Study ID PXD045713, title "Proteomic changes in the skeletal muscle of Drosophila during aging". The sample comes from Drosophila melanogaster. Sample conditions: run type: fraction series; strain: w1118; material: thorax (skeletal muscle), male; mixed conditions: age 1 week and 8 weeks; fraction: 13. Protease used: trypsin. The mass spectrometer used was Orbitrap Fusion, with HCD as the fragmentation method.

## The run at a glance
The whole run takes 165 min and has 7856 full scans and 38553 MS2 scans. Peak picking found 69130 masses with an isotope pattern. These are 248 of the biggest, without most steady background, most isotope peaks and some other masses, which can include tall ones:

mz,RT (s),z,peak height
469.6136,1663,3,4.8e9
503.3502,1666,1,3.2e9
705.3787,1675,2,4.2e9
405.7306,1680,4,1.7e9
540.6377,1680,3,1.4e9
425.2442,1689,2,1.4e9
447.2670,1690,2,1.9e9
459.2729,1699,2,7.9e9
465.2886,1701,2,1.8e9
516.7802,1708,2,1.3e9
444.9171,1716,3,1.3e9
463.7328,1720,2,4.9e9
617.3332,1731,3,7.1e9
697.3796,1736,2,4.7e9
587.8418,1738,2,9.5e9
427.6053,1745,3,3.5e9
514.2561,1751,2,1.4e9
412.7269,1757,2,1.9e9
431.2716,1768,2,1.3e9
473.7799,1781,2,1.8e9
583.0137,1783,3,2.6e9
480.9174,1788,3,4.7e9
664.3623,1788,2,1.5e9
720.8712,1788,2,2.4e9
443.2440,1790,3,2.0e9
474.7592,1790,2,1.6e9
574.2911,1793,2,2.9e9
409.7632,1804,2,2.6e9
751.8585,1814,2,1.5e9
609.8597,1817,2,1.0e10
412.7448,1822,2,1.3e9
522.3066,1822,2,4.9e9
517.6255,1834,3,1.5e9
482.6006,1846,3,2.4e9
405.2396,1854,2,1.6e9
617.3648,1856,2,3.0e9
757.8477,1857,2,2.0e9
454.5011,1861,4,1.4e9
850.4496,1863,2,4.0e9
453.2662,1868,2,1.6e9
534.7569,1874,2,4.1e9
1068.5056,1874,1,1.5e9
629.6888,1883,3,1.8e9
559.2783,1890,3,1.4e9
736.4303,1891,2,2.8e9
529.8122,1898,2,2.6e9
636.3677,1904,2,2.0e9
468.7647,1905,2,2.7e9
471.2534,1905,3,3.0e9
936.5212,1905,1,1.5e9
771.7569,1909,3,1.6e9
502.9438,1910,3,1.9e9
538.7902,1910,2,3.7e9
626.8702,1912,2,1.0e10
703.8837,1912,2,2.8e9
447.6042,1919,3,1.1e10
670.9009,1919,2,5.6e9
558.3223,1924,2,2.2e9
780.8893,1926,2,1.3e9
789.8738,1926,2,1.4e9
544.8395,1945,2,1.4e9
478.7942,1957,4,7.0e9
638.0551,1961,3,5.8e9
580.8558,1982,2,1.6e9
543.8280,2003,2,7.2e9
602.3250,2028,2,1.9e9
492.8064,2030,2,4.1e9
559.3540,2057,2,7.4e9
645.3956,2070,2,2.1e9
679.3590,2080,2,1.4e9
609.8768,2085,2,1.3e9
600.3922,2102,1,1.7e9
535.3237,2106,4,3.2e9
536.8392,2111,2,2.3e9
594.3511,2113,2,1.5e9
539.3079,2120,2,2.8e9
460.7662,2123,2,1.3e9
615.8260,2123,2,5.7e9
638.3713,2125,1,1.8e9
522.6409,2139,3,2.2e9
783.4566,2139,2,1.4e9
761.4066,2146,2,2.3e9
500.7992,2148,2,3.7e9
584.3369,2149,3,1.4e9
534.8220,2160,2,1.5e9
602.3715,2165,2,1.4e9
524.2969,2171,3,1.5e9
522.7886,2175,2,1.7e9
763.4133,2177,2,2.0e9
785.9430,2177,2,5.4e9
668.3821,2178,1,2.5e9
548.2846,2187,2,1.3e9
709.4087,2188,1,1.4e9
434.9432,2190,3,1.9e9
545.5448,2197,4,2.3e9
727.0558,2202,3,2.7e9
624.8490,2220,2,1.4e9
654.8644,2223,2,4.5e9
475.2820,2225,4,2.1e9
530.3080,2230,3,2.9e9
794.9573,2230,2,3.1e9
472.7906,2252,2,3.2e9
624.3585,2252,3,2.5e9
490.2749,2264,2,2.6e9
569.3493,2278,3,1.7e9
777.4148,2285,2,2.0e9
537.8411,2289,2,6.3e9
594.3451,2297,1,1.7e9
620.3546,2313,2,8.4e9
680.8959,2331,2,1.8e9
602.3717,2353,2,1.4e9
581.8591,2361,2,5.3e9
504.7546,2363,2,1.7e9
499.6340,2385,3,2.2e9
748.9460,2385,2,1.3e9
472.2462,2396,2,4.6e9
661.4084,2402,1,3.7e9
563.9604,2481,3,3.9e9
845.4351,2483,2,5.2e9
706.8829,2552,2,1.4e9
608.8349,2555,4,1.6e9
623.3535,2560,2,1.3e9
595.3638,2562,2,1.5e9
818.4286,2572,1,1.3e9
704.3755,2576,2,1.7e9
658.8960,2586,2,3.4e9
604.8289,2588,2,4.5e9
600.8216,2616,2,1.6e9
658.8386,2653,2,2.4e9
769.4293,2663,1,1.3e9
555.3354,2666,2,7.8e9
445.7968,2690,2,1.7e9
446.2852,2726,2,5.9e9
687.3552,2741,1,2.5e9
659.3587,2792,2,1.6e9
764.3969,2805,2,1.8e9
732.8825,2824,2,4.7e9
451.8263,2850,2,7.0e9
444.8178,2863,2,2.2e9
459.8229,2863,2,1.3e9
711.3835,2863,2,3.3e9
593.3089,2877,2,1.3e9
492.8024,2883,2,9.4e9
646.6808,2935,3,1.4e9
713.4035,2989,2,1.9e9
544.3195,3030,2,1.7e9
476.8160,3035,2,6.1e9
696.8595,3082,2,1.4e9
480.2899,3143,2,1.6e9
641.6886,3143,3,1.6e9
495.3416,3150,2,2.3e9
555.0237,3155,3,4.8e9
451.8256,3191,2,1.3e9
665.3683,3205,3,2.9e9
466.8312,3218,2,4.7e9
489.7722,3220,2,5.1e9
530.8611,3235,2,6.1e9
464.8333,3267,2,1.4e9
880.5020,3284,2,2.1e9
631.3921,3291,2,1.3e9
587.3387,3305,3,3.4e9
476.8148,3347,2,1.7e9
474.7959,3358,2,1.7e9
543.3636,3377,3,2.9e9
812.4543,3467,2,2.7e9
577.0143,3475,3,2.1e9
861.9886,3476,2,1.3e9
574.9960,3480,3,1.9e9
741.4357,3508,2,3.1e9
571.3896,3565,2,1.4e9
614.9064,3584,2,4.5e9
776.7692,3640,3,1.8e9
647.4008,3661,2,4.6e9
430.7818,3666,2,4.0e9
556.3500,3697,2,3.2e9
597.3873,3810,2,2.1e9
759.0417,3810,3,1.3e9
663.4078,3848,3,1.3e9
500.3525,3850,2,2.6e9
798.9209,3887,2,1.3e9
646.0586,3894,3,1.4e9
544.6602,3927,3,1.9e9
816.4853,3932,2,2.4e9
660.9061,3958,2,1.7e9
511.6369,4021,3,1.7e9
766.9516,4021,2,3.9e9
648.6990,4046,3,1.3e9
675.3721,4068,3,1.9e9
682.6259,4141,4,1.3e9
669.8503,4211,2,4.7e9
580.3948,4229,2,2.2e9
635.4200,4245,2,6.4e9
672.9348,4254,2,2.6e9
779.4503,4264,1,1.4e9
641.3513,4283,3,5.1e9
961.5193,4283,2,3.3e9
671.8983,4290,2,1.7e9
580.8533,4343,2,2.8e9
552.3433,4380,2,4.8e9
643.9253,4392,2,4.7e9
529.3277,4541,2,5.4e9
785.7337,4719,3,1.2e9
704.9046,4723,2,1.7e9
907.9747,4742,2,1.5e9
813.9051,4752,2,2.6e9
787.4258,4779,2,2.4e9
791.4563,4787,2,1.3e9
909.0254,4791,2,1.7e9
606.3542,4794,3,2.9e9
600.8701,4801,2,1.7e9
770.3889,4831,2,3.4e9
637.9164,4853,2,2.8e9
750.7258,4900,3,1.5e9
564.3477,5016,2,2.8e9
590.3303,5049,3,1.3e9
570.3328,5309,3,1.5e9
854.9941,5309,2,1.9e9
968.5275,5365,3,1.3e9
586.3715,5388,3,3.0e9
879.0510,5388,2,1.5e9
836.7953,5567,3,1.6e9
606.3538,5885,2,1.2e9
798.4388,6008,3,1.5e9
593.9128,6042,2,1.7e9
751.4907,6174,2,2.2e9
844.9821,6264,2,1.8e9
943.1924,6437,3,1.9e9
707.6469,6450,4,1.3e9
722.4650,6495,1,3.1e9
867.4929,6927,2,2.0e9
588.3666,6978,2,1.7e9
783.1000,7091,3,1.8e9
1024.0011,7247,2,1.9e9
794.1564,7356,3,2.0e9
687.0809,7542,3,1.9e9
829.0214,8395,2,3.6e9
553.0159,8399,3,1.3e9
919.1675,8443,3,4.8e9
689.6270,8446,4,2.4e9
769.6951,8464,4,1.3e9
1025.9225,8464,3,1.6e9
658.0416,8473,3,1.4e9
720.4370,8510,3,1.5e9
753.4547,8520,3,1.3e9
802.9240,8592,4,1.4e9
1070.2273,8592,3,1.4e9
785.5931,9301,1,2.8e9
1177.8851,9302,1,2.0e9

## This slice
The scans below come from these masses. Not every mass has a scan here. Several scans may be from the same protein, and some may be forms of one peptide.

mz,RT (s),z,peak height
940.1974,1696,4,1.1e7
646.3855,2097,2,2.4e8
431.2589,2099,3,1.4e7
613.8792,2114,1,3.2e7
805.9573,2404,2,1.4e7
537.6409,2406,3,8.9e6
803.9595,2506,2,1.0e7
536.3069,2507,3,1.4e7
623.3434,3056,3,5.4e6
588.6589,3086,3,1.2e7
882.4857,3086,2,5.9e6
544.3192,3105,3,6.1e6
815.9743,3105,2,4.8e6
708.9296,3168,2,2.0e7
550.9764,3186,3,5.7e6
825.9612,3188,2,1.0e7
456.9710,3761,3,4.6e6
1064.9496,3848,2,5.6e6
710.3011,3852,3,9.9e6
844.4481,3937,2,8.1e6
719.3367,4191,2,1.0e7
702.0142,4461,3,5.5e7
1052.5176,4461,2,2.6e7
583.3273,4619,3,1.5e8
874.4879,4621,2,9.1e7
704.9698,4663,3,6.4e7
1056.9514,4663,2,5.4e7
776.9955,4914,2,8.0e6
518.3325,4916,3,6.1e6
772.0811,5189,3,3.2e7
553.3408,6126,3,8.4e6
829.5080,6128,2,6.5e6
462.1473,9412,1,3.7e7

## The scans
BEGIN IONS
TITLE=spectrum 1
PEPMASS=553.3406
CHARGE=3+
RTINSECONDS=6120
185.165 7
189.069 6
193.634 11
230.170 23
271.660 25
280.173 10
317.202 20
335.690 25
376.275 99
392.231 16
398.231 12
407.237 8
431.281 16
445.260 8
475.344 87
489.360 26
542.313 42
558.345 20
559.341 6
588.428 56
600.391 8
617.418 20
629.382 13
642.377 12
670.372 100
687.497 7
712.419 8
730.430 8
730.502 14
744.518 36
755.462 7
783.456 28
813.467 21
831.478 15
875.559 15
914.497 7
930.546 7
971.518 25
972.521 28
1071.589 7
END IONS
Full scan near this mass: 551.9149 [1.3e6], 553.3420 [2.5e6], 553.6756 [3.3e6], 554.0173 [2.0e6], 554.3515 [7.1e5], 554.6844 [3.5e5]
Hits:
1. [TMT6plex]-SPQQIMGVLVK[TMT6plex] | confident
Source protein: Probable cytosolic Fe-S cluster assembly factor CG17683 (CG17683, Q8SYS7)
Peak annotations: 376.28 = y1, 475.34 = y2, 588.43 = y3, 687.50 = y4, 744.52 = y5, 875.56 = y6, 317.20 = b1, 542.31 = b3, 670.37 = b4, 783.46 = b5, 914.50 = b6, 971.52 = b7, 642.38 = a4, 755.46 = a5, 189.07 = internal MG, 230.17 = cleaved tag, 972.52 = b7 iso1

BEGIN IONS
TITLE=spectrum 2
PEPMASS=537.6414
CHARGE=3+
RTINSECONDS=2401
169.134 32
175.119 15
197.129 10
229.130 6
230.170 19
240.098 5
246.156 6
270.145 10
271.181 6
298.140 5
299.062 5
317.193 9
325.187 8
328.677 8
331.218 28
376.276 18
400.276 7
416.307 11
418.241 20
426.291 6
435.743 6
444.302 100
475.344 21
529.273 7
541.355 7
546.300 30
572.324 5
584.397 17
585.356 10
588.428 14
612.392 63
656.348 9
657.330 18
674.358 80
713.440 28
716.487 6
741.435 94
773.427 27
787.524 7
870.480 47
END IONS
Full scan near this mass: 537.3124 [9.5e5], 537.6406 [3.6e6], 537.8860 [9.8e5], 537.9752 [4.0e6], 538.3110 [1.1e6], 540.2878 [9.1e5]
Hits:
1. [TMT6plex]-TLPAEPVQQTAAR | confident
Source protein: Uncharacterized protein, isoform B (CT39634, Q7KUK9)
Peak annotations: 175.12 = y1, 246.16 = y2, 317.19 = y3, 418.24 = y4, 546.30 = y5, 674.36 = y6, 773.43 = y7, 870.48 = y8, 435.74 = y8++, 331.22 = b1, 444.30 = b2, 541.36 = b3, 612.39 = b4, 741.44 = b5, 229.13 = y2-NH3, 529.27 = y5-NH3, 656.35 = y6-H2O, 657.33 = y6-NH3, 328.68 = y6-H2O++, 426.29 = b2-H2O, 416.31 = a2, 584.40 = a4, 713.44 = a5, 169.13 = internal PV-CO, 197.13 = internal PV, 298.14 = internal PAE, 325.19 = internal PVQ, 230.17 = cleaved tag

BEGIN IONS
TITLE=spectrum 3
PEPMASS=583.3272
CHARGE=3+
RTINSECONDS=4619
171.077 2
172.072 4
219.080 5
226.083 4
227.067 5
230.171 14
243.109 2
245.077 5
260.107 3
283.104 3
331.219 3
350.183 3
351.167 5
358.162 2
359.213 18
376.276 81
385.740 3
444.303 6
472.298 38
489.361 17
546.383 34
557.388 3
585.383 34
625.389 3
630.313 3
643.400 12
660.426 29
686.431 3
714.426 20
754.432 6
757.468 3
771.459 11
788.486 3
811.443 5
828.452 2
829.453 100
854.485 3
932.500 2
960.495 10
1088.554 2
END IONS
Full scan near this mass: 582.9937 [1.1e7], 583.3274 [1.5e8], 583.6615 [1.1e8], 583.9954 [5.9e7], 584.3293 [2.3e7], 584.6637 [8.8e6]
Hits:
1. [TMT6plex]-EIIEDMQNGIK[TMT6plex] | confident
Source protein: LP03547p (Srlp, Q9VG69)
Peak annotations: 376.28 = y1, 489.36 = y2, 546.38 = y3, 660.43 = y4, 788.49 = y5, 359.21 = b1, 472.30 = b2, 585.38 = b3, 714.43 = b4, 829.45 = b5, 960.50 = b6, 1088.55 = b7, 643.40 = y4-NH3, 771.46 = y5-NH3, 811.44 = b5-H2O, 331.22 = a1, 444.30 = a2, 557.39 = a3, 686.43 = a4, 932.50 = a6, 172.07 = internal NG, 227.07 = internal ED-H2O, 243.11 = internal QN, 245.08 = internal ED, 260.11 = internal MQ, 358.16 = internal IED, 230.17 = cleaved tag

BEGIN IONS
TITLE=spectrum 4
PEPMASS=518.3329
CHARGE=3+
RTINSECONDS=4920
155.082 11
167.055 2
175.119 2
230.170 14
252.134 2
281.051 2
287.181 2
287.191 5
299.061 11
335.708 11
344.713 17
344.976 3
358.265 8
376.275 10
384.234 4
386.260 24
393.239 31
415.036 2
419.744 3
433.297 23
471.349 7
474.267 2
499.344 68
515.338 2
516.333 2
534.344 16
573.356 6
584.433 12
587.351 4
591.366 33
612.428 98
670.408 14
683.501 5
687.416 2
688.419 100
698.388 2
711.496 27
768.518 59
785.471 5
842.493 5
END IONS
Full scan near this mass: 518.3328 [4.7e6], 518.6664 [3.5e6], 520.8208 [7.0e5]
Hits:
1. [TMT6plex]-GVLLVGPPGTGK[TMT6plex] | confident
Source protein: ATP-dependent zinc metalloprotease YME1L (YME1L, F3YDF1)
Peak annotations: 376.28 = y1, 433.30 = y2, 534.34 = y3, 591.37 = y4, 688.42 = y5, 344.71 = y5++, 785.47 = y6, 393.24 = y6++, 842.49 = y7, 287.19 = b1, 386.26 = b2, 499.34 = b3, 612.43 = b4, 711.50 = b5, 768.52 = b6, 516.33 = y3-H2O, 573.36 = y4-H2O, 287.18 = y4-H2O++, 670.41 = y5-H2O, 335.71 = y5-H2O++, 384.23 = y6-H2O++, 358.27 = a2, 471.35 = a3, 584.43 = a4, 683.50 = a5, 155.08 = internal GP, 252.13 = internal GPP, 230.17 = cleaved tag

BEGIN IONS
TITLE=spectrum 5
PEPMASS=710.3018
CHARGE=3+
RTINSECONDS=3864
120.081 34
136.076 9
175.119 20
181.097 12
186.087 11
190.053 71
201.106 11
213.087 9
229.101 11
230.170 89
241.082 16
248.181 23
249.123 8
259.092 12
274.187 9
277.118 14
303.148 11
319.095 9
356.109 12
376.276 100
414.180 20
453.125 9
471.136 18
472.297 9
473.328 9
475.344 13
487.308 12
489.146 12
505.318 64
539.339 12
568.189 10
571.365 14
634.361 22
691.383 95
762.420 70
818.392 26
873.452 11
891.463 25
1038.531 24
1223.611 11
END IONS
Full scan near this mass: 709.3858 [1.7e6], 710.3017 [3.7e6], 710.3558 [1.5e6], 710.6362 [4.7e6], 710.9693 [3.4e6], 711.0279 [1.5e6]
Hits:
1. [Acetyl]-M[Oxidation]EEDDPMGQFEAGEEK[TMT6plex] | confident
Source protein: IP18102p (CG17041, A2RVI0)
Peak annotations: 376.28 = y1, 505.32 = y2, 634.36 = y3, 691.38 = y4, 762.42 = y5, 891.46 = y6, 1038.53 = y7, 1223.61 = y9, 190.05 = b1, 319.10 = b2, 487.31 = y2-H2O, 873.45 = y6-H2O, 186.09 = internal GQ, 201.11 = internal PM-CO, 213.09 = internal DP, 229.10 = internal PM, 241.08 = internal EE-H2O, 249.12 = internal FE-CO, 259.09 = internal EE, 277.12 = internal FE, 414.18 = internal PMGQ, 489.15 = internal EEDD, 120.08 = Imm-F, 230.17 = cleaved tag

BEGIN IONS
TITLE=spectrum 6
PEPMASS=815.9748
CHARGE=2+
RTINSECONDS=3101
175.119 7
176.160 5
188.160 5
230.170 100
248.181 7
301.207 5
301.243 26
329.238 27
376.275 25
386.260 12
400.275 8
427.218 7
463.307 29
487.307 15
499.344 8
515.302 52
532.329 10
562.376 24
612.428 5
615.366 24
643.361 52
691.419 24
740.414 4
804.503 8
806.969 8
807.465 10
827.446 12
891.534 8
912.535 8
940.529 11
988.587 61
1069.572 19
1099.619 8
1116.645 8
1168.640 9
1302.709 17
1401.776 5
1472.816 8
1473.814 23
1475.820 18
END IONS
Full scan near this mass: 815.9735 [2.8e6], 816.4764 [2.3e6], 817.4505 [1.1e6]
Hits:
1. [TMT6plex]-VGEQPSIEVSK[TMT6plex] | confident
Source protein: Kurtz arrestin (krz, Q9V393)
Peak annotations: 376.28 = y1, 463.31 = y2, 562.38 = y3, 691.42 = y4, 804.50 = y5, 891.53 = y6, 988.59 = y7, 1116.65 = y8, 1302.71 = y10, 329.24 = b1, 386.26 = b2, 515.30 = b3, 643.36 = b4, 740.41 = b5, 827.45 = b6, 940.53 = b7, 1069.57 = b8, 1168.64 = b9, 1099.62 = y8-NH3, 301.24 = a1, 487.31 = a3, 615.37 = a4, 912.54 = a7, 806.97 = prec-H2O++, 807.47 = prec-NH3++, 427.22 = internal PSIE, 230.17 = cleaved tag

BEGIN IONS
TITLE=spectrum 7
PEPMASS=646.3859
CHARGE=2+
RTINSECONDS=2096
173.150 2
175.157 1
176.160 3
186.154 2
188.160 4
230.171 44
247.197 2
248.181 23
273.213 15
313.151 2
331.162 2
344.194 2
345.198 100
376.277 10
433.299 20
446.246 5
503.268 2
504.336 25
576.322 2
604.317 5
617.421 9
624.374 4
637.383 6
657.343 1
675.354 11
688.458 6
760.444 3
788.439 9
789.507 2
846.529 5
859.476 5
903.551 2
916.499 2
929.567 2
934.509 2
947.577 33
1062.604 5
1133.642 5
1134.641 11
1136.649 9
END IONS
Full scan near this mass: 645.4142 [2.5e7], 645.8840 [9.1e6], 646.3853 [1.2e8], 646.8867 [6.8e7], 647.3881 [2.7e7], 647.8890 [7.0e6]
Hits:
1. [TMT6plex]-DTTQLQK[TMT6plex] | confident
Source protein: Uncharacterized protein (Dmel\CG10011, Q9VAU5)
Peak annotations: 376.28 = y1, 504.34 = y2, 617.42 = y3, 846.53 = y5, 947.58 = y6, 345.20 = b1, 446.25 = b2, 675.35 = b4, 788.44 = b5, 916.50 = b6, 929.57 = y6-H2O, 657.34 = b4-H2O, 760.44 = a5, 637.38 = prec-H2O++, 313.15 = internal TTQ-H2O, 331.16 = internal TTQ, 230.17 = cleaved tag

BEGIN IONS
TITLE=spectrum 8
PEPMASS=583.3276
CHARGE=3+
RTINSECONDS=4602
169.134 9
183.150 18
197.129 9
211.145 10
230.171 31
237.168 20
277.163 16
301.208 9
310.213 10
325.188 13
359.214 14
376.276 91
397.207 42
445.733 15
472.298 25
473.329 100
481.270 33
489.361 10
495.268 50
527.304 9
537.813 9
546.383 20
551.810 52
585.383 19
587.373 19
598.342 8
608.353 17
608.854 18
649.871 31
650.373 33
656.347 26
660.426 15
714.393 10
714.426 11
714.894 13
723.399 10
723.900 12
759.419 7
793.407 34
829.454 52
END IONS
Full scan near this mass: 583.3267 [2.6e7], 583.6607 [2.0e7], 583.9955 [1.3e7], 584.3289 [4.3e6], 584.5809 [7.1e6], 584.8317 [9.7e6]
Same precursor as scan 3 and at about the same time. Recurring here: that scan's b2, b3, b4, b5, y1, y2, y3 and y4.
Hits:
1. [TMT6plex]-EIIEDMQNGIK[TMT6plex] | confident
Source protein: LP03547p (Srlp, Q9VG69)
Peak annotations: 376.28 = y1, 489.36 = y2, 546.38 = y3, 660.43 = y4, 359.21 = b1, 472.30 = b2, 585.38 = b3, 714.43 = b4, 829.45 = b5, 230.17 = cleaved tag

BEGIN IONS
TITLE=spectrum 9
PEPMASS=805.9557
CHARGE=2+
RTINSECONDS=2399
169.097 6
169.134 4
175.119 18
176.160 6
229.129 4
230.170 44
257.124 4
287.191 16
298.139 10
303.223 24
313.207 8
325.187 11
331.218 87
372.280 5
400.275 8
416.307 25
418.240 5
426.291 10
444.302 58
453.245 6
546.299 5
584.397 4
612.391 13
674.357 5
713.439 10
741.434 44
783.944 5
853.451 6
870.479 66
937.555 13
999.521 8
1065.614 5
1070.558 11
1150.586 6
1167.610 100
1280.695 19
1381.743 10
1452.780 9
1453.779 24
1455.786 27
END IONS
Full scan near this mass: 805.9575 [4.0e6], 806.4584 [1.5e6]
Same neutral mass as scan 2, at another charge and at about the same time. Shared peaks include scan 2's b2, b4, b5, y1, y4, y5, y6 and y8.
Hits:
1. [TMT6plex]-TLPAEPVQQTAAR | confident
Source protein: Uncharacterized protein, isoform B (CT39634, Q7KUK9)
Peak annotations: 175.12 = y1, 418.24 = y4, 546.30 = y5, 674.36 = y6, 870.48 = y8, 999.52 = y9, 1070.56 = y10, 1167.61 = y11, 1280.70 = y12, 331.22 = b1, 444.30 = b2, 612.39 = b4, 741.43 = b5, 937.56 = b7, 1065.61 = b8, 229.13 = y2-NH3, 853.45 = y8-NH3, 1150.59 = y11-NH3, 426.29 = b2-H2O, 303.22 = a1, 416.31 = a2, 584.40 = a4, 713.44 = a5, 169.10 = internal PA, 257.12 = internal QQ, 298.14 = internal PAE, 325.19 = internal PVQ, 453.25 = internal PVQQ, 230.17 = cleaved tag

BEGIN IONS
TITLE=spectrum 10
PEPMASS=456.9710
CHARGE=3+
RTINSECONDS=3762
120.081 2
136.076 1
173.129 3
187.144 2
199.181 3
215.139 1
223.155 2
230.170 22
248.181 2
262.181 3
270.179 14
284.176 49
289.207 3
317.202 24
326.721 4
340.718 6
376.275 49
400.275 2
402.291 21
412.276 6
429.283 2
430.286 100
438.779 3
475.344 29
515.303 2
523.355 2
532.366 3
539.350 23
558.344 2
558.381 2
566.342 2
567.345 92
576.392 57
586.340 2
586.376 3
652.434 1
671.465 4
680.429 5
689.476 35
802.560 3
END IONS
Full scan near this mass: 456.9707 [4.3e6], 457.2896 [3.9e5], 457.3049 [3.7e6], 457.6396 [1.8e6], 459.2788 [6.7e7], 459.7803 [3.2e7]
Hits:
1. [TMT6plex]-SIHILTVK[TMT6plex] | confident
Source protein: Uncharacterized protein, isoform B (CT39634, Q7KUK9)
Peak annotations: 376.28 = y1, 475.34 = y2, 576.39 = y3, 689.48 = y4, 802.56 = y5, 317.20 = b1, 430.29 = b2, 567.35 = b3, 284.18 = b3++, 680.43 = b4, 340.72 = b4++, 558.38 = y3-H2O, 671.47 = y4-H2O, 412.28 = b2-H2O, 438.78 = b6-H2O++, 289.21 = a1, 402.29 = a2, 539.35 = a3, 652.43 = a4, 187.14 = internal LT-CO, 215.14 = internal LT, 230.17 = cleaved tag

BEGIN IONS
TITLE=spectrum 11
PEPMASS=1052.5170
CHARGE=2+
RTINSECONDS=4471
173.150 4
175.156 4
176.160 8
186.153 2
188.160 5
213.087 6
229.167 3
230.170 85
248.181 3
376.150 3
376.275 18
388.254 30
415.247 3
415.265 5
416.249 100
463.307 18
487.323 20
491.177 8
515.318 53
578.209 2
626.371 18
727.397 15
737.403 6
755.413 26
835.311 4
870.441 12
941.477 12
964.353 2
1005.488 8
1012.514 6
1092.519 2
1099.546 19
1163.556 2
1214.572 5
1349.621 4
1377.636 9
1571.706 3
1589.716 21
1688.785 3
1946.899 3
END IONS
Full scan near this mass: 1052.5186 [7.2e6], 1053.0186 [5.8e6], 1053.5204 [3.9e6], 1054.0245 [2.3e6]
Hits:
1. [TMT6plex]-WVPDYDSAADEYSK[TMT6plex] | confident
Source protein: Gamma-soluble NSF attachment protein (gammaSnap1, Q9U6R9)
Peak annotations: 376.28 = y1, 463.31 = y2, 626.37 = y3, 755.41 = y4, 870.44 = y5, 941.48 = y6, 1012.51 = y7, 1099.55 = y8, 1214.57 = y9, 1377.64 = y10, 1589.72 = y12, 1688.79 = y13, 416.25 = b1, 515.32 = b2, 727.40 = b4, 1005.49 = b6, 1092.52 = b7, 1163.56 = b8, 1349.62 = b10, 737.40 = y4-H2O, 1571.71 = y12-H2O, 388.25 = a1, 487.32 = a2, 213.09 = internal PD, 376.15 = internal PDY, 491.18 = internal PDYD, 578.21 = internal PDYDS, 230.17 = cleaved tag

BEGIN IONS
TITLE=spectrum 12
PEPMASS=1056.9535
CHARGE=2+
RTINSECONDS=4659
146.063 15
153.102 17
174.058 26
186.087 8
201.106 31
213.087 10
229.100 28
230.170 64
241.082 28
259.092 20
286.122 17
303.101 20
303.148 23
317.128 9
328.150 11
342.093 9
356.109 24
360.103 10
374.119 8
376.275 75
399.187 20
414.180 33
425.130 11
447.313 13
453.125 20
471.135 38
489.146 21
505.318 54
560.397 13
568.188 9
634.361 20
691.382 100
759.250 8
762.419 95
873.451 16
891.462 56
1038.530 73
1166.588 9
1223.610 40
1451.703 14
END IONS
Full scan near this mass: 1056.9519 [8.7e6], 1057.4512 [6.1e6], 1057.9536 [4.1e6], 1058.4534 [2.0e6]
Relative to scan 5, the neutral mass is about 15.99 Da lighter. Shared peaks include that scan's y1, y2, y3, y4, y5, y6, y7 and y9. Moved by the same mass: that scan's b1 to 174.06, b2 to 303.10.
Hits:
1. [Acetyl]-MEEDDPMGQFEAGEEK[TMT6plex] | confident
Source protein: IP18102p (CG17041, A2RVI0)
Peak annotations: 376.28 = y1, 505.32 = y2, 634.36 = y3, 691.38 = y4, 762.42 = y5, 891.46 = y6, 1038.53 = y7, 1166.59 = y8, 1223.61 = y9, 1451.70 = y11, 174.06 = b1, 303.10 = b2, 759.25 = b6, 873.45 = y6-H2O, 146.06 = a1, 186.09 = internal GQ, 201.11 = internal PM-CO, 213.09 = internal DP, 229.10 = internal PM, 241.08 = internal EE-H2O, 259.09 = internal EE, 286.12 = internal PMG, 317.13 = internal MGQ, 342.09 = internal EDD-H2O, 356.11 = internal EED-H2O, 360.10 = internal EDD, 374.12 = internal EED, 414.18 = internal PMGQ, 489.15 = internal EEDD, 230.17 = cleaved tag

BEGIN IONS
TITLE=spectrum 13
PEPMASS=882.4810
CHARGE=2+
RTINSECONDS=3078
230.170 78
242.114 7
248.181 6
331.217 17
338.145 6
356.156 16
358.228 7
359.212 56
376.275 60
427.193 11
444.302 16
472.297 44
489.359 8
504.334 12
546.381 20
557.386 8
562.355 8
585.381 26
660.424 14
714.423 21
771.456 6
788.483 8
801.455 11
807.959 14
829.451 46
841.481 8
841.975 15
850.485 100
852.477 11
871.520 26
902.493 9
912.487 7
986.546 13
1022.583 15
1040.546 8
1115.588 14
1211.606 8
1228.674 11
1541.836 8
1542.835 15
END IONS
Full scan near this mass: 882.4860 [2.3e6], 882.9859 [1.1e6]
Relative to scan 8, the neutral mass is about 15.99 Da heavier. Shared peaks include scan 8's b2, b3, b4, b5, y1, y2, y3 and y4.
Hits:
1. [TMT6plex]-EIIEDM[Oxidation]QNGIK[TMT6plex] | confident
Source protein: LP03547p (Srlp, Q9VG69)
Peak annotations: 376.28 = y1, 489.36 = y2, 546.38 = y3, 660.42 = y4, 788.48 = y5, 359.21 = b1, 472.30 = b2, 585.38 = b3, 714.42 = b4, 829.45 = b5, 771.46 = y5-NH3, 871.52 = y6-CH4SO, 986.55 = y7-CH4SO, 1115.59 = y8-CH4SO, 1228.67 = y9-CH4SO, 912.49 = b6-CH4SO, 1040.55 = b7-CH4SO, 1211.61 = b9-CH4SO, 331.22 = a1, 444.30 = a2, 557.39 = a3, 801.46 = a5, 850.49 = prec-CH4SO++, 230.17 = cleaved tag

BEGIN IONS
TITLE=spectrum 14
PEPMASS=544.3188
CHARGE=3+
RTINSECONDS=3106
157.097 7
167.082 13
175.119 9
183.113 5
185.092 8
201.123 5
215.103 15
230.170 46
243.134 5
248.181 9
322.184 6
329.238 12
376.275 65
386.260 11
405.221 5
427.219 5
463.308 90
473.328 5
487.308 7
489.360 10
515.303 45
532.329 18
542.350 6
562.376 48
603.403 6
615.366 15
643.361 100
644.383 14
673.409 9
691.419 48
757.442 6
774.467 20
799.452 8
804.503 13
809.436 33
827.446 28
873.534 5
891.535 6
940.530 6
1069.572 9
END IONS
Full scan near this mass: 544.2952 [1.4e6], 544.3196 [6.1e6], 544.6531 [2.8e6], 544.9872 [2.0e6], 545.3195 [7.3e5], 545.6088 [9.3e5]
The same neutral mass as scan 6, in a different charge state and at about the same time. Shared peaks include scan 6's b7, b8, y1, y2, y3, y4, y5 and y6.
Hits:
1. [TMT6plex]-VGEQPSIEVSK[TMT6plex] | confident
Source protein: Kurtz arrestin (krz, Q9V393)
Peak annotations: 376.28 = y1, 463.31 = y2, 562.38 = y3, 691.42 = y4, 804.50 = y5, 891.54 = y6, 329.24 = b1, 386.26 = b2, 515.30 = b3, 643.36 = b4, 827.45 = b6, 940.53 = b7, 1069.57 = b8, 673.41 = y4-H2O, 809.44 = b6-H2O, 487.31 = a3, 615.37 = a4, 799.45 = a6, 157.10 = internal PS-CO, 167.08 = internal PS-H2O, 183.11 = internal SI-H2O, 185.09 = internal PS, 201.12 = internal SI, 243.13 = internal IE, 427.22 = internal PSIE, 230.17 = cleaved tag

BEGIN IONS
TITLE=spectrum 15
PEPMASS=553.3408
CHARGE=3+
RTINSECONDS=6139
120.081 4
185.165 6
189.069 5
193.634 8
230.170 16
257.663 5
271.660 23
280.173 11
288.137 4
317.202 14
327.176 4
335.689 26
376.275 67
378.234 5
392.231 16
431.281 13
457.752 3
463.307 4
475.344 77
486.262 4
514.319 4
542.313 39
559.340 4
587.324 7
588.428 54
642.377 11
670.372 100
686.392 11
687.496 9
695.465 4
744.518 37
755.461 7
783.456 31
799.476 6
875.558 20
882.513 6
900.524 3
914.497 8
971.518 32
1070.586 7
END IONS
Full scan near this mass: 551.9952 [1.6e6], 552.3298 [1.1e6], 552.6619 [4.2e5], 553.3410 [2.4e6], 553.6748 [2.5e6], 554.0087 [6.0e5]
Same precursor as scan 1 and at about the same time. The peaks in common include scan 1's b6, b7, y1, y2, y3, y4, y5 and y6.
Hits:
1. [TMT6plex]-SPQQIMGVLVK[TMT6plex] | confident
Source protein: Probable cytosolic Fe-S cluster assembly factor CG17683 (CG17683, Q8SYS7)
Peak annotations: 376.28 = y1, 475.34 = y2, 588.43 = y3, 687.50 = y4, 744.52 = y5, 875.56 = y6, 317.20 = b1, 542.31 = b3, 670.37 = b4, 783.46 = b5, 914.50 = b6, 971.52 = b7, 1070.59 = b8, 514.32 = a3, 642.38 = a4, 755.46 = a5, 189.07 = internal MG, 288.14 = internal MGV, 230.17 = cleaved tag

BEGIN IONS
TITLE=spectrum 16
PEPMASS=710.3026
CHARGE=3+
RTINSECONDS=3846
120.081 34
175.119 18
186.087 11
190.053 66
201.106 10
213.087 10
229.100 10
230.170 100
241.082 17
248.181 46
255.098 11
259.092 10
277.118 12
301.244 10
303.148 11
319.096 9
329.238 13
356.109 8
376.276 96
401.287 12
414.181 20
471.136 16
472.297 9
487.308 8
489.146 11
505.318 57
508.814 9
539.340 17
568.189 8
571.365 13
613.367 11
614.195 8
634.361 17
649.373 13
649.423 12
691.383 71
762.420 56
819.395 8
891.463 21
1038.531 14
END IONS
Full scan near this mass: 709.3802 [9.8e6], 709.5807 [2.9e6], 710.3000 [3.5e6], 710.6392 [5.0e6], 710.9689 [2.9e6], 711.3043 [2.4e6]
The same precursor as scan 5 and at about the same time. Shared peaks include scan 5's b2, y1, y2, y3, y4, y5, y6 and y7.
Hits:
1. [Acetyl]-M[Oxidation]EEDDPMGQFEAGEEK[TMT6plex] | confident
Source protein: IP18102p (CG17041, A2RVI0)
Peak annotations: 376.28 = y1, 505.32 = y2, 634.36 = y3, 691.38 = y4, 762.42 = y5, 891.46 = y6, 1038.53 = y7, 190.05 = b1, 319.10 = b2, 487.31 = y2-H2O, 255.10 = b2-CH4SO, 614.20 = b5-CH4SO, 186.09 = internal GQ, 201.11 = internal PM-CO, 213.09 = internal DP, 229.10 = internal PM, 241.08 = internal EE-H2O, 259.09 = internal EE, 277.12 = internal FE, 414.18 = internal PMGQ, 489.15 = internal EEDD, 120.08 = Imm-F, 230.17 = cleaved tag

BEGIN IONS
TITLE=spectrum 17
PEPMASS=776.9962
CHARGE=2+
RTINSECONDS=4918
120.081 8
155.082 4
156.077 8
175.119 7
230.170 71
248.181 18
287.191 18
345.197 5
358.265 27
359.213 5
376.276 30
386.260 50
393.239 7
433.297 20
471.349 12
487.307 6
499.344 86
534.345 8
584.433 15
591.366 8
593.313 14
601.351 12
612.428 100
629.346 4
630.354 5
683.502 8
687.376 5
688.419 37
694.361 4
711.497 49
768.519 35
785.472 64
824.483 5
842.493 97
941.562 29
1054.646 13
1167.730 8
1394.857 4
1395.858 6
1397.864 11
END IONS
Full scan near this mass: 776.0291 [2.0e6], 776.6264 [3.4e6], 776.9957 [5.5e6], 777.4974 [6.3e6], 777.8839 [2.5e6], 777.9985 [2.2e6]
Same neutral mass as scan 4, in a different charge state and at about the same time. Shared peaks include scan 4's y1, y2, y3, y4, y5, y6, y6++ and y7.
Hits:
1. [TMT6plex]-GVLLVGPPGTGK[TMT6plex] | confident
Source protein: ATP-dependent zinc metalloprotease YME1L (YME1L, F3YDF1)
Peak annotations: 376.28 = y1, 433.30 = y2, 534.35 = y3, 591.37 = y4, 688.42 = y5, 785.47 = y6, 393.24 = y6++, 842.49 = y7, 941.56 = y8, 1054.65 = y9, 1167.73 = y10, 287.19 = b1, 386.26 = b2, 499.34 = b3, 612.43 = b4, 711.50 = b5, 768.52 = b6, 824.48 = y7-H2O, 358.27 = a2, 471.35 = a3, 584.43 = a4, 683.50 = a5, 155.08 = internal GP, 230.17 = cleaved tag

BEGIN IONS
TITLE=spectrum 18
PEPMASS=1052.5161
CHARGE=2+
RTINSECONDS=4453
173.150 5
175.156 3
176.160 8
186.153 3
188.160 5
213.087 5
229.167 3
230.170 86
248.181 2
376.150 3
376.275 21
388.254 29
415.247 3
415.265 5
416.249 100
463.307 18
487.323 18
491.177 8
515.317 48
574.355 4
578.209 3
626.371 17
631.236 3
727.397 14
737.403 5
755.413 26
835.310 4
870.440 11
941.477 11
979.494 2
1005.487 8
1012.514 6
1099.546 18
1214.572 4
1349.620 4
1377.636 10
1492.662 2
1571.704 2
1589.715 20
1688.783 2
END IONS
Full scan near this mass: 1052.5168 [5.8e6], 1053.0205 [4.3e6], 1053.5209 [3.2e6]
Same precursor as scan 11 and at about the same time. The peaks in common include that scan's y5, y6, y7, y8, y9, y10, y12 and y13.
Hits:
1. [TMT6plex]-WVPDYDSAADEYSK[TMT6plex] | confident
Source protein: Gamma-soluble NSF attachment protein (gammaSnap1, Q9U6R9)
Peak annotations: 376.28 = y1, 463.31 = y2, 626.37 = y3, 755.41 = y4, 870.44 = y5, 941.48 = y6, 1012.51 = y7, 1099.55 = y8, 1214.57 = y9, 1377.64 = y10, 1492.66 = y11, 1589.72 = y12, 1688.78 = y13, 416.25 = b1, 515.32 = b2, 727.40 = b4, 1005.49 = b6, 1349.62 = b10, 737.40 = y4-H2O, 1571.70 = y12-H2O, 388.25 = a1, 487.32 = a2, 213.09 = internal PD, 376.15 = internal PDY, 491.18 = internal PDYD, 578.21 = internal PDYDS, 230.17 = cleaved tag

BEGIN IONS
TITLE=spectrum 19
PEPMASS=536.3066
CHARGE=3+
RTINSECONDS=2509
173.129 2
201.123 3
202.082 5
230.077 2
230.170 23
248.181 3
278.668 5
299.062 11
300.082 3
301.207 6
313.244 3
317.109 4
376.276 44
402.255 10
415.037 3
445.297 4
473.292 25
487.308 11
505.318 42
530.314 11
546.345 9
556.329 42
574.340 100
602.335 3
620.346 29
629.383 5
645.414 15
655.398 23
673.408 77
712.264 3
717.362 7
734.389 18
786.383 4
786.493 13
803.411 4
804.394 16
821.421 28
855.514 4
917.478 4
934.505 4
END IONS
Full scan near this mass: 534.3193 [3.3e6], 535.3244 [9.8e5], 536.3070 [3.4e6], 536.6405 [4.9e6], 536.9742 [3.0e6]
Hits:
1. [TMT6plex]-ATATVLSNDEK[TMT6plex] | confident
Source protein: Carboxylic ester hydrolase (alpha-Est10, A0A0B4K6L1)
Peak annotations: 376.28 = y1, 505.32 = y2, 620.35 = y3, 734.39 = y4, 821.42 = y5, 934.51 = y6, 301.21 = b1, 402.26 = b2, 473.29 = b3, 574.34 = b4, 673.41 = b5, 786.49 = b6, 487.31 = y2-H2O, 602.34 = y3-H2O, 717.36 = y4-NH3, 803.41 = y5-H2O, 804.39 = y5-NH3, 917.48 = y6-NH3, 556.33 = b4-H2O, 655.40 = b5-H2O, 855.51 = b7-H2O, 445.30 = a3, 546.35 = a4, 645.41 = a5, 173.13 = internal TV-CO, 201.12 = internal TV, 202.08 = internal SN, 230.08 = internal ND, 317.11 = internal SND, 230.17 = cleaved tag

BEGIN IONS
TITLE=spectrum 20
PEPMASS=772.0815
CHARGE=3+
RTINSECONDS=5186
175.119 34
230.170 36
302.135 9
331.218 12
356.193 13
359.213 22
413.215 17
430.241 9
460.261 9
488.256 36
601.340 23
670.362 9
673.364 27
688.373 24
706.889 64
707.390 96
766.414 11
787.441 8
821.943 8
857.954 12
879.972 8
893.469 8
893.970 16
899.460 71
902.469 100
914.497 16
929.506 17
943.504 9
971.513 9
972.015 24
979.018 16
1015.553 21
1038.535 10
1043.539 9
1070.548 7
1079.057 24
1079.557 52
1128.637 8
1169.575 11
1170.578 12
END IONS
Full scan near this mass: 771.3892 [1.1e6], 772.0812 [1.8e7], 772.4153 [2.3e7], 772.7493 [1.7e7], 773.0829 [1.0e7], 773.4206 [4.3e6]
Hits:
1. [TMT6plex]-EEISVDILMRPEGSVGPTR | confident
Source protein: LP03547p (Srlp, Q9VG69)
Peak annotations: 175.12 = y1, 430.24 = y4, 673.36 = y7, 899.46 = y9, 706.89 = y13++, 359.21 = b1, 488.26 = b2, 601.34 = b3, 688.37 = b4, 787.44 = b5, 902.47 = b6, 1015.55 = b7, 1128.64 = b8, 893.47 = b14++, 971.51 = b16++, 356.19 = y3-NH3, 413.22 = y4-NH3, 1038.54 = y10-NH3, 1169.58 = y11-NH3, 670.36 = b4-H2O, 331.22 = a1, 460.26 = a2, 766.41 = prec-NH3+++, 302.14 = internal SVD, 230.17 = cleaved tag, 707.39 = y13++ iso1, 893.97 = b14++ iso1, 1170.58 = y11-NH3 iso1

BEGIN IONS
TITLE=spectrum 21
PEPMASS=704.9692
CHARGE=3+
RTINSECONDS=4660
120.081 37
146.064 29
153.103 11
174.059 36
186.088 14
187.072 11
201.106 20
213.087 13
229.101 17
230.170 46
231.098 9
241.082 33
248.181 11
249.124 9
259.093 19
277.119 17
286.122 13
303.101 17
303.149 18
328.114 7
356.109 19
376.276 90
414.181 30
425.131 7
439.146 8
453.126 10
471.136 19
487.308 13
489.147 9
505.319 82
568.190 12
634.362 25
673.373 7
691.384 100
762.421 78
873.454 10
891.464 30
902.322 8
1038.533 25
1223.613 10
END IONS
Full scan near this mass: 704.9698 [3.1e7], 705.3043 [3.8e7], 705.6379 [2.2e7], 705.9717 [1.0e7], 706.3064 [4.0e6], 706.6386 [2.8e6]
The same neutral mass as scan 12, at another charge and at about the same time. Shared peaks include scan 12's y1, y2, y3, y4, y5, y6, y7 and y9.
Hits:
1. [Acetyl]-MEEDDPMGQFEAGEEK[TMT6plex] | confident
Source protein: IP18102p (CG17041, A2RVI0)
Peak annotations: 376.28 = y1, 505.32 = y2, 634.36 = y3, 691.38 = y4, 762.42 = y5, 891.46 = y6, 1038.53 = y7, 1223.61 = y9, 174.06 = b1, 303.10 = b2, 487.31 = y2-H2O, 673.37 = y4-H2O, 873.45 = y6-H2O, 146.06 = a1, 186.09 = internal GQ, 187.07 = internal GE, 201.11 = internal PM-CO, 213.09 = internal DP, 229.10 = internal PM, 231.10 = internal EE-CO, 241.08 = internal EE-H2O, 249.12 = internal FE-CO, 259.09 = internal EE, 277.12 = internal FE, 286.12 = internal PMG, 328.11 = internal DDP, 414.18 = internal PMGQ, 489.15 = internal EEDD, 120.08 = Imm-F, 230.17 = cleaved tag

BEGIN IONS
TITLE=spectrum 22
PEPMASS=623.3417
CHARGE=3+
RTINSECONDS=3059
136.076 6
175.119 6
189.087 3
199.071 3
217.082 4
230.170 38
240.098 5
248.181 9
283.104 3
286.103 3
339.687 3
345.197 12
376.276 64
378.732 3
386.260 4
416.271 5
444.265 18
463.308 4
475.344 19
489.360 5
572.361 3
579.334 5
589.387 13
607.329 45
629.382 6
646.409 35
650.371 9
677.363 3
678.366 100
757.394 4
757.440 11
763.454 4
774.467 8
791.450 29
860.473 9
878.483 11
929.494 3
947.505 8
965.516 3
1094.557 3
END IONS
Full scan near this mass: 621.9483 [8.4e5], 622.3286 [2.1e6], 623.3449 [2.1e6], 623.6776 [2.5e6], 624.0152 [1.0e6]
Hits:
1. [TMT6plex]-DVYAISSEQGNVK[TMT6plex] | confident
Source protein: Protein DOP1 homolog (CG15099, A1ZBE8)
Peak annotations: 376.28 = y1, 475.34 = y2, 589.39 = y3, 646.41 = y4, 774.47 = y5, 345.20 = b1, 444.27 = b2, 607.33 = b3, 678.37 = b4, 791.45 = b5, 878.48 = b6, 965.52 = b7, 1094.56 = b8, 572.36 = y3-NH3, 629.38 = y4-NH3, 757.44 = y5-NH3, 860.47 = b6-H2O, 947.51 = b7-H2O, 416.27 = a2, 579.33 = a3, 650.37 = a4, 763.45 = a5, 189.09 = internal SE-CO, 199.07 = internal SE-H2O, 217.08 = internal SE, 136.08 = Imm-Y, 230.17 = cleaved tag

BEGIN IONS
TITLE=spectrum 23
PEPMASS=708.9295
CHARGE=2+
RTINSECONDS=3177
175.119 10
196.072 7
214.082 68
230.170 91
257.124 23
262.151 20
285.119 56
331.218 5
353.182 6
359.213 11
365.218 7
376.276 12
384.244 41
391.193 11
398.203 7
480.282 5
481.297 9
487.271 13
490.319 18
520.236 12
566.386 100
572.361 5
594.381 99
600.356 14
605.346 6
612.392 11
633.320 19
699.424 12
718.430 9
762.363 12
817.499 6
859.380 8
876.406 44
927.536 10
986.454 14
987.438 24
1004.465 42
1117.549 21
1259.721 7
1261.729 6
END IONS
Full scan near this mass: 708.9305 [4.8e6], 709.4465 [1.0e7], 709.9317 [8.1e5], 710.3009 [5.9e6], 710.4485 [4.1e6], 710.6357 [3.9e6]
Hits:
1. [TMT6plex]-EQLVLDNK[TMT6plex] | probable
Source protein: RE63495p (CG13366-RB, C7LA68)
Peak annotations: 376.28 = y1, 490.32 = y2, 605.35 = y3, 718.43 = y4, 817.50 = y5, 359.21 = b1, 487.27 = b2, 600.36 = b3, 699.42 = b4, 927.54 = b6, 331.22 = a1, 572.36 = a3, 230.17 = cleaved tag

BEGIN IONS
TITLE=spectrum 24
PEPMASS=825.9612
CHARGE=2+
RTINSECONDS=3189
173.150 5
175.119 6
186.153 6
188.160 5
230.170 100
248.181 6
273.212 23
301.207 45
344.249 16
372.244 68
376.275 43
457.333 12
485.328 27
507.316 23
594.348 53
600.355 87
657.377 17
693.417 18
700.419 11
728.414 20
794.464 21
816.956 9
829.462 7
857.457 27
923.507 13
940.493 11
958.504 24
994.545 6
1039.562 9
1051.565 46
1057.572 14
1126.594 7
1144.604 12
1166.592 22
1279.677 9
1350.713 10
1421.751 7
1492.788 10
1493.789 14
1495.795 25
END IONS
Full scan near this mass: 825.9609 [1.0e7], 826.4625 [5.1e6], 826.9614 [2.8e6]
Hits:
1. [TMT6plex]-AAIDGAETVSMK[TMT6plex] | confident
Source protein: ATP-dependent zinc metalloprotease YME1L (YME1L, F3YDF1)
Peak annotations: 376.28 = y1, 507.32 = y2, 594.35 = y3, 693.42 = y4, 794.46 = y5, 923.51 = y6, 994.55 = y7, 1051.57 = y8, 1166.59 = y9, 1279.68 = y10, 1350.71 = y11, 301.21 = b1, 372.24 = b2, 485.33 = b3, 600.36 = b4, 657.38 = b5, 728.41 = b6, 857.46 = b7, 958.50 = b8, 1057.57 = b9, 1144.60 = b10, 940.49 = b8-H2O, 1039.56 = b9-H2O, 1126.59 = b10-H2O, 273.21 = a1, 344.25 = a2, 457.33 = a3, 700.42 = a6, 829.46 = a7, 816.96 = prec-H2O++, 230.17 = cleaved tag

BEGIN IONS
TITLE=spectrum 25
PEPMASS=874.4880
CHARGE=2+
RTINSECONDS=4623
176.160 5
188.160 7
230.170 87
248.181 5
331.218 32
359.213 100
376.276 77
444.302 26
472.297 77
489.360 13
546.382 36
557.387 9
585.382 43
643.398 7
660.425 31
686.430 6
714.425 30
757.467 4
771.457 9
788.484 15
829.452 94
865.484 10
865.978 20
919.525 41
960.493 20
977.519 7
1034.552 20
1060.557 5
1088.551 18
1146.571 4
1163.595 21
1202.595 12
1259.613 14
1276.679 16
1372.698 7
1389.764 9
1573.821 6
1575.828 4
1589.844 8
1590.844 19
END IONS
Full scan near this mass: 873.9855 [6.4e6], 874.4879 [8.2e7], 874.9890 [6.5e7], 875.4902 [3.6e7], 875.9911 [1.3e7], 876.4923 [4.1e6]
The same neutral mass as scan 8, at another charge and at about the same time. Shared peaks include that scan's b2, b3, b4, b5, y1, y2, y3 and y4.
Hits:
1. [TMT6plex]-EIIEDMQNGIK[TMT6plex] | confident
Source protein: LP03547p (Srlp, Q9VG69)
Peak annotations: 376.28 = y1, 489.36 = y2, 546.38 = y3, 660.43 = y4, 788.48 = y5, 919.53 = y6, 1034.55 = y7, 1163.60 = y8, 1276.68 = y9, 1389.76 = y10, 359.21 = b1, 472.30 = b2, 585.38 = b3, 714.43 = b4, 829.45 = b5, 960.49 = b6, 1088.55 = b7, 1202.60 = b8, 1259.61 = b9, 1372.70 = b10, 643.40 = y4-NH3, 771.46 = y5-NH3, 1146.57 = y8-NH3, 331.22 = a1, 444.30 = a2, 557.39 = a3, 686.43 = a4, 1060.56 = a7, 865.48 = prec-H2O++, 865.98 = prec-NH3++, 230.17 = cleaved tag

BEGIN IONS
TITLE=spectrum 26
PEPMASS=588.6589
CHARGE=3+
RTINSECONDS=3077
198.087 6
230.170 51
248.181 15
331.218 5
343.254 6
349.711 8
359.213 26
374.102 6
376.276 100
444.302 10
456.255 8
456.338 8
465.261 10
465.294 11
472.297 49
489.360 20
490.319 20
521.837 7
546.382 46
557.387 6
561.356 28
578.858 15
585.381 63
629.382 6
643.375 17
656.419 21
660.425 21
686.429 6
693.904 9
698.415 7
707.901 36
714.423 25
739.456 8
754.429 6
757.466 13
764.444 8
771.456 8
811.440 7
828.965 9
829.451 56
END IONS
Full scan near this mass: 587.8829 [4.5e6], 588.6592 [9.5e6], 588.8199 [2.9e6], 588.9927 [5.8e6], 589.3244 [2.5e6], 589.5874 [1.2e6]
The same neutral mass as scan 13, in a different charge state and at about the same time. Shared peaks include that scan's b2, b3, b4, b5, y1, y2, y3 and y4.
Hits:
1. [TMT6plex]-EIIEDM[Oxidation]QNGIK[TMT6plex] | confident
Source protein: LP03547p (Srlp, Q9VG69)
Peak annotations: 376.28 = y1, 489.36 = y2, 546.38 = y3, 660.43 = y4, 359.21 = b1, 472.30 = b2, 585.38 = b3, 714.42 = b4, 829.45 = b5, 771.46 = y5-NH3, 811.44 = b5-H2O, 331.22 = a1, 444.30 = a2, 557.39 = a3, 686.43 = a4, 230.17 = cleaved tag

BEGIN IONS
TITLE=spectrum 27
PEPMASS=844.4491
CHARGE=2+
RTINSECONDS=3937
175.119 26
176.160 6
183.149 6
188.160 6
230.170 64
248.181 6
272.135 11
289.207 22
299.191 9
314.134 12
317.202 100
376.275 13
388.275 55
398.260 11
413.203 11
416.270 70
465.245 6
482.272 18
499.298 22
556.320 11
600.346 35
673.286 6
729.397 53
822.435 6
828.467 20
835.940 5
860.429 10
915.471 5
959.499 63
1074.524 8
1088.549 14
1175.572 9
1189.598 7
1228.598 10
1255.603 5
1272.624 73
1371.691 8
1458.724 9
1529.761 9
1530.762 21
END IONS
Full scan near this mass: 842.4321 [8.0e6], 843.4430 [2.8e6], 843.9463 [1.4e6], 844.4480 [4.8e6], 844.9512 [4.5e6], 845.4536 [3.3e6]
Hits:
1. [TMT6plex]-SVPTDVMETPLNR | confident
Source protein: RH24371p (CG13248, Q6NNV9)
Peak annotations: 175.12 = y1, 499.30 = y4, 600.35 = y5, 860.43 = y7, 1074.52 = y9, 1175.57 = y10, 1272.62 = y11, 1371.69 = y12, 317.20 = b1, 416.27 = b2, 729.40 = b5, 828.47 = b6, 959.50 = b7, 1088.55 = b8, 1189.60 = b9, 272.14 = y2-NH3, 482.27 = y4-NH3, 1255.60 = y11-NH3, 398.26 = b2-H2O, 289.21 = a1, 388.28 = a2, 835.94 = prec-NH3++, 314.13 = internal PTD, 413.20 = internal VPTD, 673.29 = internal PTDVME, 230.17 = cleaved tag

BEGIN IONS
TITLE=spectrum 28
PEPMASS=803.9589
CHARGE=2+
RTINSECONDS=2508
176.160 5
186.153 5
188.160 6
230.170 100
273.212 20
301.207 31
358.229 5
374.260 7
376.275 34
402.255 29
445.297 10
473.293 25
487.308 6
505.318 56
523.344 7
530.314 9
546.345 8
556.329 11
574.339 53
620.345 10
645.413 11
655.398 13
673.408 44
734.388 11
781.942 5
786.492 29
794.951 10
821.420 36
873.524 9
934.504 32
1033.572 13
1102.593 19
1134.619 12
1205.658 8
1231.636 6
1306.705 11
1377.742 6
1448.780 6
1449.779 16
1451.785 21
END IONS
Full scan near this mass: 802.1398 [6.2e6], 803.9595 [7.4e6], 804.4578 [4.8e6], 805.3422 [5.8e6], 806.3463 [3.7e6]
Same neutral mass as scan 19, at another charge and at about the same time. Shared peaks include that scan's b5, b6, y1, y2, y3, y4, y5 and y6.
Hits:
1. [TMT6plex]-ATATVLSNDEK[TMT6plex] | confident
Source protein: Carboxylic ester hydrolase (alpha-Est10, A0A0B4K6L1)
Peak annotations: 376.28 = y1, 505.32 = y2, 620.35 = y3, 734.39 = y4, 821.42 = y5, 934.50 = y6, 1033.57 = y7, 1134.62 = y8, 1205.66 = y9, 1306.71 = y10, 301.21 = b1, 402.26 = b2, 473.29 = b3, 574.34 = b4, 673.41 = b5, 786.49 = b6, 873.52 = b7, 1102.59 = b9, 1231.64 = b10, 487.31 = y2-H2O, 556.33 = b4-H2O, 655.40 = b5-H2O, 273.21 = a1, 374.26 = a2, 445.30 = a3, 546.35 = a4, 645.41 = a5, 794.95 = prec-H2O++, 230.17 = cleaved tag

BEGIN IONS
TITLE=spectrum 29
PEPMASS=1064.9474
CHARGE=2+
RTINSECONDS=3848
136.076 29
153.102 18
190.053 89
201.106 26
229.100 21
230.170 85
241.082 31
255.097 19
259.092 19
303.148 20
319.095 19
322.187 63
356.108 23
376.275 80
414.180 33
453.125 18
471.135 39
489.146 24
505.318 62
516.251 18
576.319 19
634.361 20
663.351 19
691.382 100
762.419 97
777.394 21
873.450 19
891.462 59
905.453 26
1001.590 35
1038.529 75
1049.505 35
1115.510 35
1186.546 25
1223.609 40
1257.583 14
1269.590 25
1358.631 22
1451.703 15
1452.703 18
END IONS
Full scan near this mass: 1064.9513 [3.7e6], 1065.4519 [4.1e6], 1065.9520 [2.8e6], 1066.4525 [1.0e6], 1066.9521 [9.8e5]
Same neutral mass as scan 5, at another charge and at about the same time. Recurring here: that scan's y1, y2, y3, y4, y5, y6, y7 and y9.
Hits:
1. [Acetyl]-M[Oxidation]EEDDPMGQFEAGEEK[TMT6plex] | confident
Source protein: IP18102p (CG17041, A2RVI0)
Peak annotations: 376.28 = y1, 505.32 = y2, 634.36 = y3, 691.38 = y4, 762.42 = y5, 891.46 = y6, 1038.53 = y7, 1223.61 = y9, 1451.70 = y11, 190.05 = b1, 319.10 = b2, 873.45 = y6-H2O, 255.10 = b2-CH4SO, 201.11 = internal PM-CO, 229.10 = internal PM, 241.08 = internal EE-H2O, 259.09 = internal EE, 414.18 = internal PMGQ, 489.15 = internal EEDD, 230.17 = cleaved tag, 1452.70 = y11 iso1

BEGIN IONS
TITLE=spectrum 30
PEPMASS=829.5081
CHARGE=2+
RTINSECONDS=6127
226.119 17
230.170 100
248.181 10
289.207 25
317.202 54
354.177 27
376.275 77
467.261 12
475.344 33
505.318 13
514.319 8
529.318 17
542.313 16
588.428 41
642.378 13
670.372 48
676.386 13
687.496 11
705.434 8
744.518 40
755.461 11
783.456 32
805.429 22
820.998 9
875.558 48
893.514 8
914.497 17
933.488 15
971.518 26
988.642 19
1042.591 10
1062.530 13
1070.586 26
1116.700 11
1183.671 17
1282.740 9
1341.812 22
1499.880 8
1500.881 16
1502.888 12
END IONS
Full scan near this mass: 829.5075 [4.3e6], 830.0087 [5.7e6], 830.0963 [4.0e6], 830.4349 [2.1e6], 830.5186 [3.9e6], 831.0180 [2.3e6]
The same neutral mass as scan 15, in a different charge state and at about the same time. Shared peaks include scan 15's b7, b8, y1, y2, y3, y4, y5 and y6.
Hits:
1. [TMT6plex]-SPQQIMGVLVK[TMT6plex] | confident
Source protein: Probable cytosolic Fe-S cluster assembly factor CG17683 (CG17683, Q8SYS7)
Peak annotations: 376.28 = y1, 475.34 = y2, 588.43 = y3, 687.50 = y4, 744.52 = y5, 875.56 = y6, 988.64 = y7, 1116.70 = y8, 1341.81 = y10, 317.20 = b1, 542.31 = b3, 670.37 = b4, 783.46 = b5, 914.50 = b6, 971.52 = b7, 1070.59 = b8, 1183.67 = b9, 1282.74 = b10, 289.21 = a1, 514.32 = a3, 642.38 = a4, 755.46 = a5, 1042.59 = a8, 821.00 = prec-NH3++, 226.12 = internal PQ, 354.18 = internal PQQ, 467.26 = internal PQQI, 230.17 = cleaved tag

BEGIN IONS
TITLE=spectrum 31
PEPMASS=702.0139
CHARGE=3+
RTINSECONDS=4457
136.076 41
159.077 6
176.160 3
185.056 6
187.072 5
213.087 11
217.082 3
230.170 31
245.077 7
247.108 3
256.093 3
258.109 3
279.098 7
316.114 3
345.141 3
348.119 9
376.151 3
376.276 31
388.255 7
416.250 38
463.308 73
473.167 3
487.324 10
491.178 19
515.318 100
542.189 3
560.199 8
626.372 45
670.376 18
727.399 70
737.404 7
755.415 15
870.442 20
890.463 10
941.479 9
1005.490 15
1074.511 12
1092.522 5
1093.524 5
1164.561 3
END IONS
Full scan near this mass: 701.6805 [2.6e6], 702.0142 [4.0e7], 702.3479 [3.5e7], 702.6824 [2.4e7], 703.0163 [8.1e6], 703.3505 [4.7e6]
The same neutral mass as scan 11, in a different charge state and at about the same time. The peaks in common include scan 11's b6, b7, y1, y2, y3, y4, y5 and y6.
Hits:
1. [TMT6plex]-WVPDYDSAADEYSK[TMT6plex] | confident
Source protein: Gamma-soluble NSF attachment protein (gammaSnap1, Q9U6R9)
Peak annotations: 376.28 = y1, 463.31 = y2, 626.37 = y3, 755.42 = y4, 870.44 = y5, 941.48 = y6, 416.25 = b1, 515.32 = b2, 727.40 = b4, 890.46 = b5, 1005.49 = b6, 1092.52 = b7, 737.40 = y4-H2O, 1074.51 = b7-H2O, 388.26 = a1, 487.32 = a2, 159.08 = internal SA, 187.07 = internal AD, 213.09 = internal PD, 217.08 = internal DE-CO, 245.08 = internal DE, 258.11 = internal AAD, 279.10 = internal DY, 316.11 = internal ADE, 345.14 = internal DSAA, 376.15 = internal PDY, 491.18 = internal PDYD, 136.08 = Imm-Y, 230.17 = cleaved tag, 1093.52 = b7 iso1

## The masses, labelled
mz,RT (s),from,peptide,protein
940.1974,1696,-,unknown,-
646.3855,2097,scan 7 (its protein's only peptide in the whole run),[TMT6plex]-DTTQLQK[TMT6plex],Uncharacterized protein (Q9VAU5) (rests on one peptide)
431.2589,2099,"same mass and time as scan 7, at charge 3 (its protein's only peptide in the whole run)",[TMT6plex]-DTTQLQK[TMT6plex],Uncharacterized protein (Q9VAU5) (rests on one peptide)
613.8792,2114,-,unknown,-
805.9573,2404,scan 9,[TMT6plex]-TLPAEPVQQTAAR,"Uncharacterized protein, isoform B (Q7KUK9)"
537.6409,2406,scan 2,[TMT6plex]-TLPAEPVQQTAAR,"Uncharacterized protein, isoform B (Q7KUK9)"
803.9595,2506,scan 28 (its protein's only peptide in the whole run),[TMT6plex]-ATATVLSNDEK[TMT6plex],alpha-Est10 (rests on one peptide)
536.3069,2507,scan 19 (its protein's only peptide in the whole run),[TMT6plex]-ATATVLSNDEK[TMT6plex],alpha-Est10 (rests on one peptide)
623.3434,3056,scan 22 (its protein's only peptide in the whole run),[TMT6plex]-DVYAISSEQGNVK[TMT6plex],CG15099 (rests on one peptide)
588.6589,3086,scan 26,[TMT6plex]-EIIEDM[Oxidation]QNGIK[TMT6plex],Srlp
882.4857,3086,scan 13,[TMT6plex]-EIIEDM[Oxidation]QNGIK[TMT6plex],Srlp
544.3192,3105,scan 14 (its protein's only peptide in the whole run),[TMT6plex]-VGEQPSIEVSK[TMT6plex],krz (rests on one peptide)
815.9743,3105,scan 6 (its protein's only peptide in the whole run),[TMT6plex]-VGEQPSIEVSK[TMT6plex],krz (rests on one peptide)
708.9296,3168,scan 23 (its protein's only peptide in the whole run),[TMT6plex]-EQLVLDNK[TMT6plex],RE63495p (C7LA68) (rests on one peptide)
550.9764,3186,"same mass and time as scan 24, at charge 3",[TMT6plex]-AAIDGAETVSMK[TMT6plex],YME1L
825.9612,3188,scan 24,[TMT6plex]-AAIDGAETVSMK[TMT6plex],YME1L
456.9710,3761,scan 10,[TMT6plex]-SIHILTVK[TMT6plex],"Uncharacterized protein, isoform B (Q7KUK9)"
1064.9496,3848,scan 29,[Acetyl]-M[Oxidation]EEDDPMGQFEAGEEK[TMT6plex],IP18102p (A2RVI0)
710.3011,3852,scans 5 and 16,[Acetyl]-M[Oxidation]EEDDPMGQFEAGEEK[TMT6plex],IP18102p (A2RVI0)
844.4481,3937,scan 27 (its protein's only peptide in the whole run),[TMT6plex]-SVPTDVMETPLNR,RH24371p (Q6NNV9) (rests on one peptide)
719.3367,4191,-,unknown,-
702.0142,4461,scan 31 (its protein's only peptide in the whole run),[TMT6plex]-WVPDYDSAADEYSK[TMT6plex],gammaSnap1 (rests on one peptide)
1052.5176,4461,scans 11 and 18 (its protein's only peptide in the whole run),[TMT6plex]-WVPDYDSAADEYSK[TMT6plex],gammaSnap1 (rests on one peptide)
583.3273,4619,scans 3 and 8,[TMT6plex]-EIIEDMQNGIK[TMT6plex],Srlp
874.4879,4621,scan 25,[TMT6plex]-EIIEDMQNGIK[TMT6plex],Srlp
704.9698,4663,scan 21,[Acetyl]-MEEDDPMGQFEAGEEK[TMT6plex],IP18102p (A2RVI0)
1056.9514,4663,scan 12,[Acetyl]-MEEDDPMGQFEAGEEK[TMT6plex],IP18102p (A2RVI0)
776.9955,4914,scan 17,[TMT6plex]-GVLLVGPPGTGK[TMT6plex],YME1L
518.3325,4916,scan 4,[TMT6plex]-GVLLVGPPGTGK[TMT6plex],YME1L
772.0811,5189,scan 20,[TMT6plex]-EEISVDILMRPEGSVGPTR,Srlp
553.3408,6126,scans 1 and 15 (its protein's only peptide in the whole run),[TMT6plex]-SPQQIMGVLVK[TMT6plex],CG17683 (rests on one peptide)
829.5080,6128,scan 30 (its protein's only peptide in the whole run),[TMT6plex]-SPQQIMGVLVK[TMT6plex],CG17683 (rests on one peptide)
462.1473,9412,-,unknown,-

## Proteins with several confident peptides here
- Scans 2, 9 and 10: 2 peptides of Uncharacterized protein, isoform B (CT39634, Q7KUK9). These scans cover residues 123-130 and 613-625 of its 1656 residues.
- Scans 3, 8, 13, 20, 25 and 26: 2 peptides of LP03547p (Srlp, Q9VG69). These scans cover residues 119-137 and 282-292 of its 378 residues.
- Scans 4, 17 and 24: 2 peptides of ATP-dependent zinc metalloprotease YME1L (YME1L, F3YDF1). These scans cover residues 339-350 and 521-532 of its 740 residues.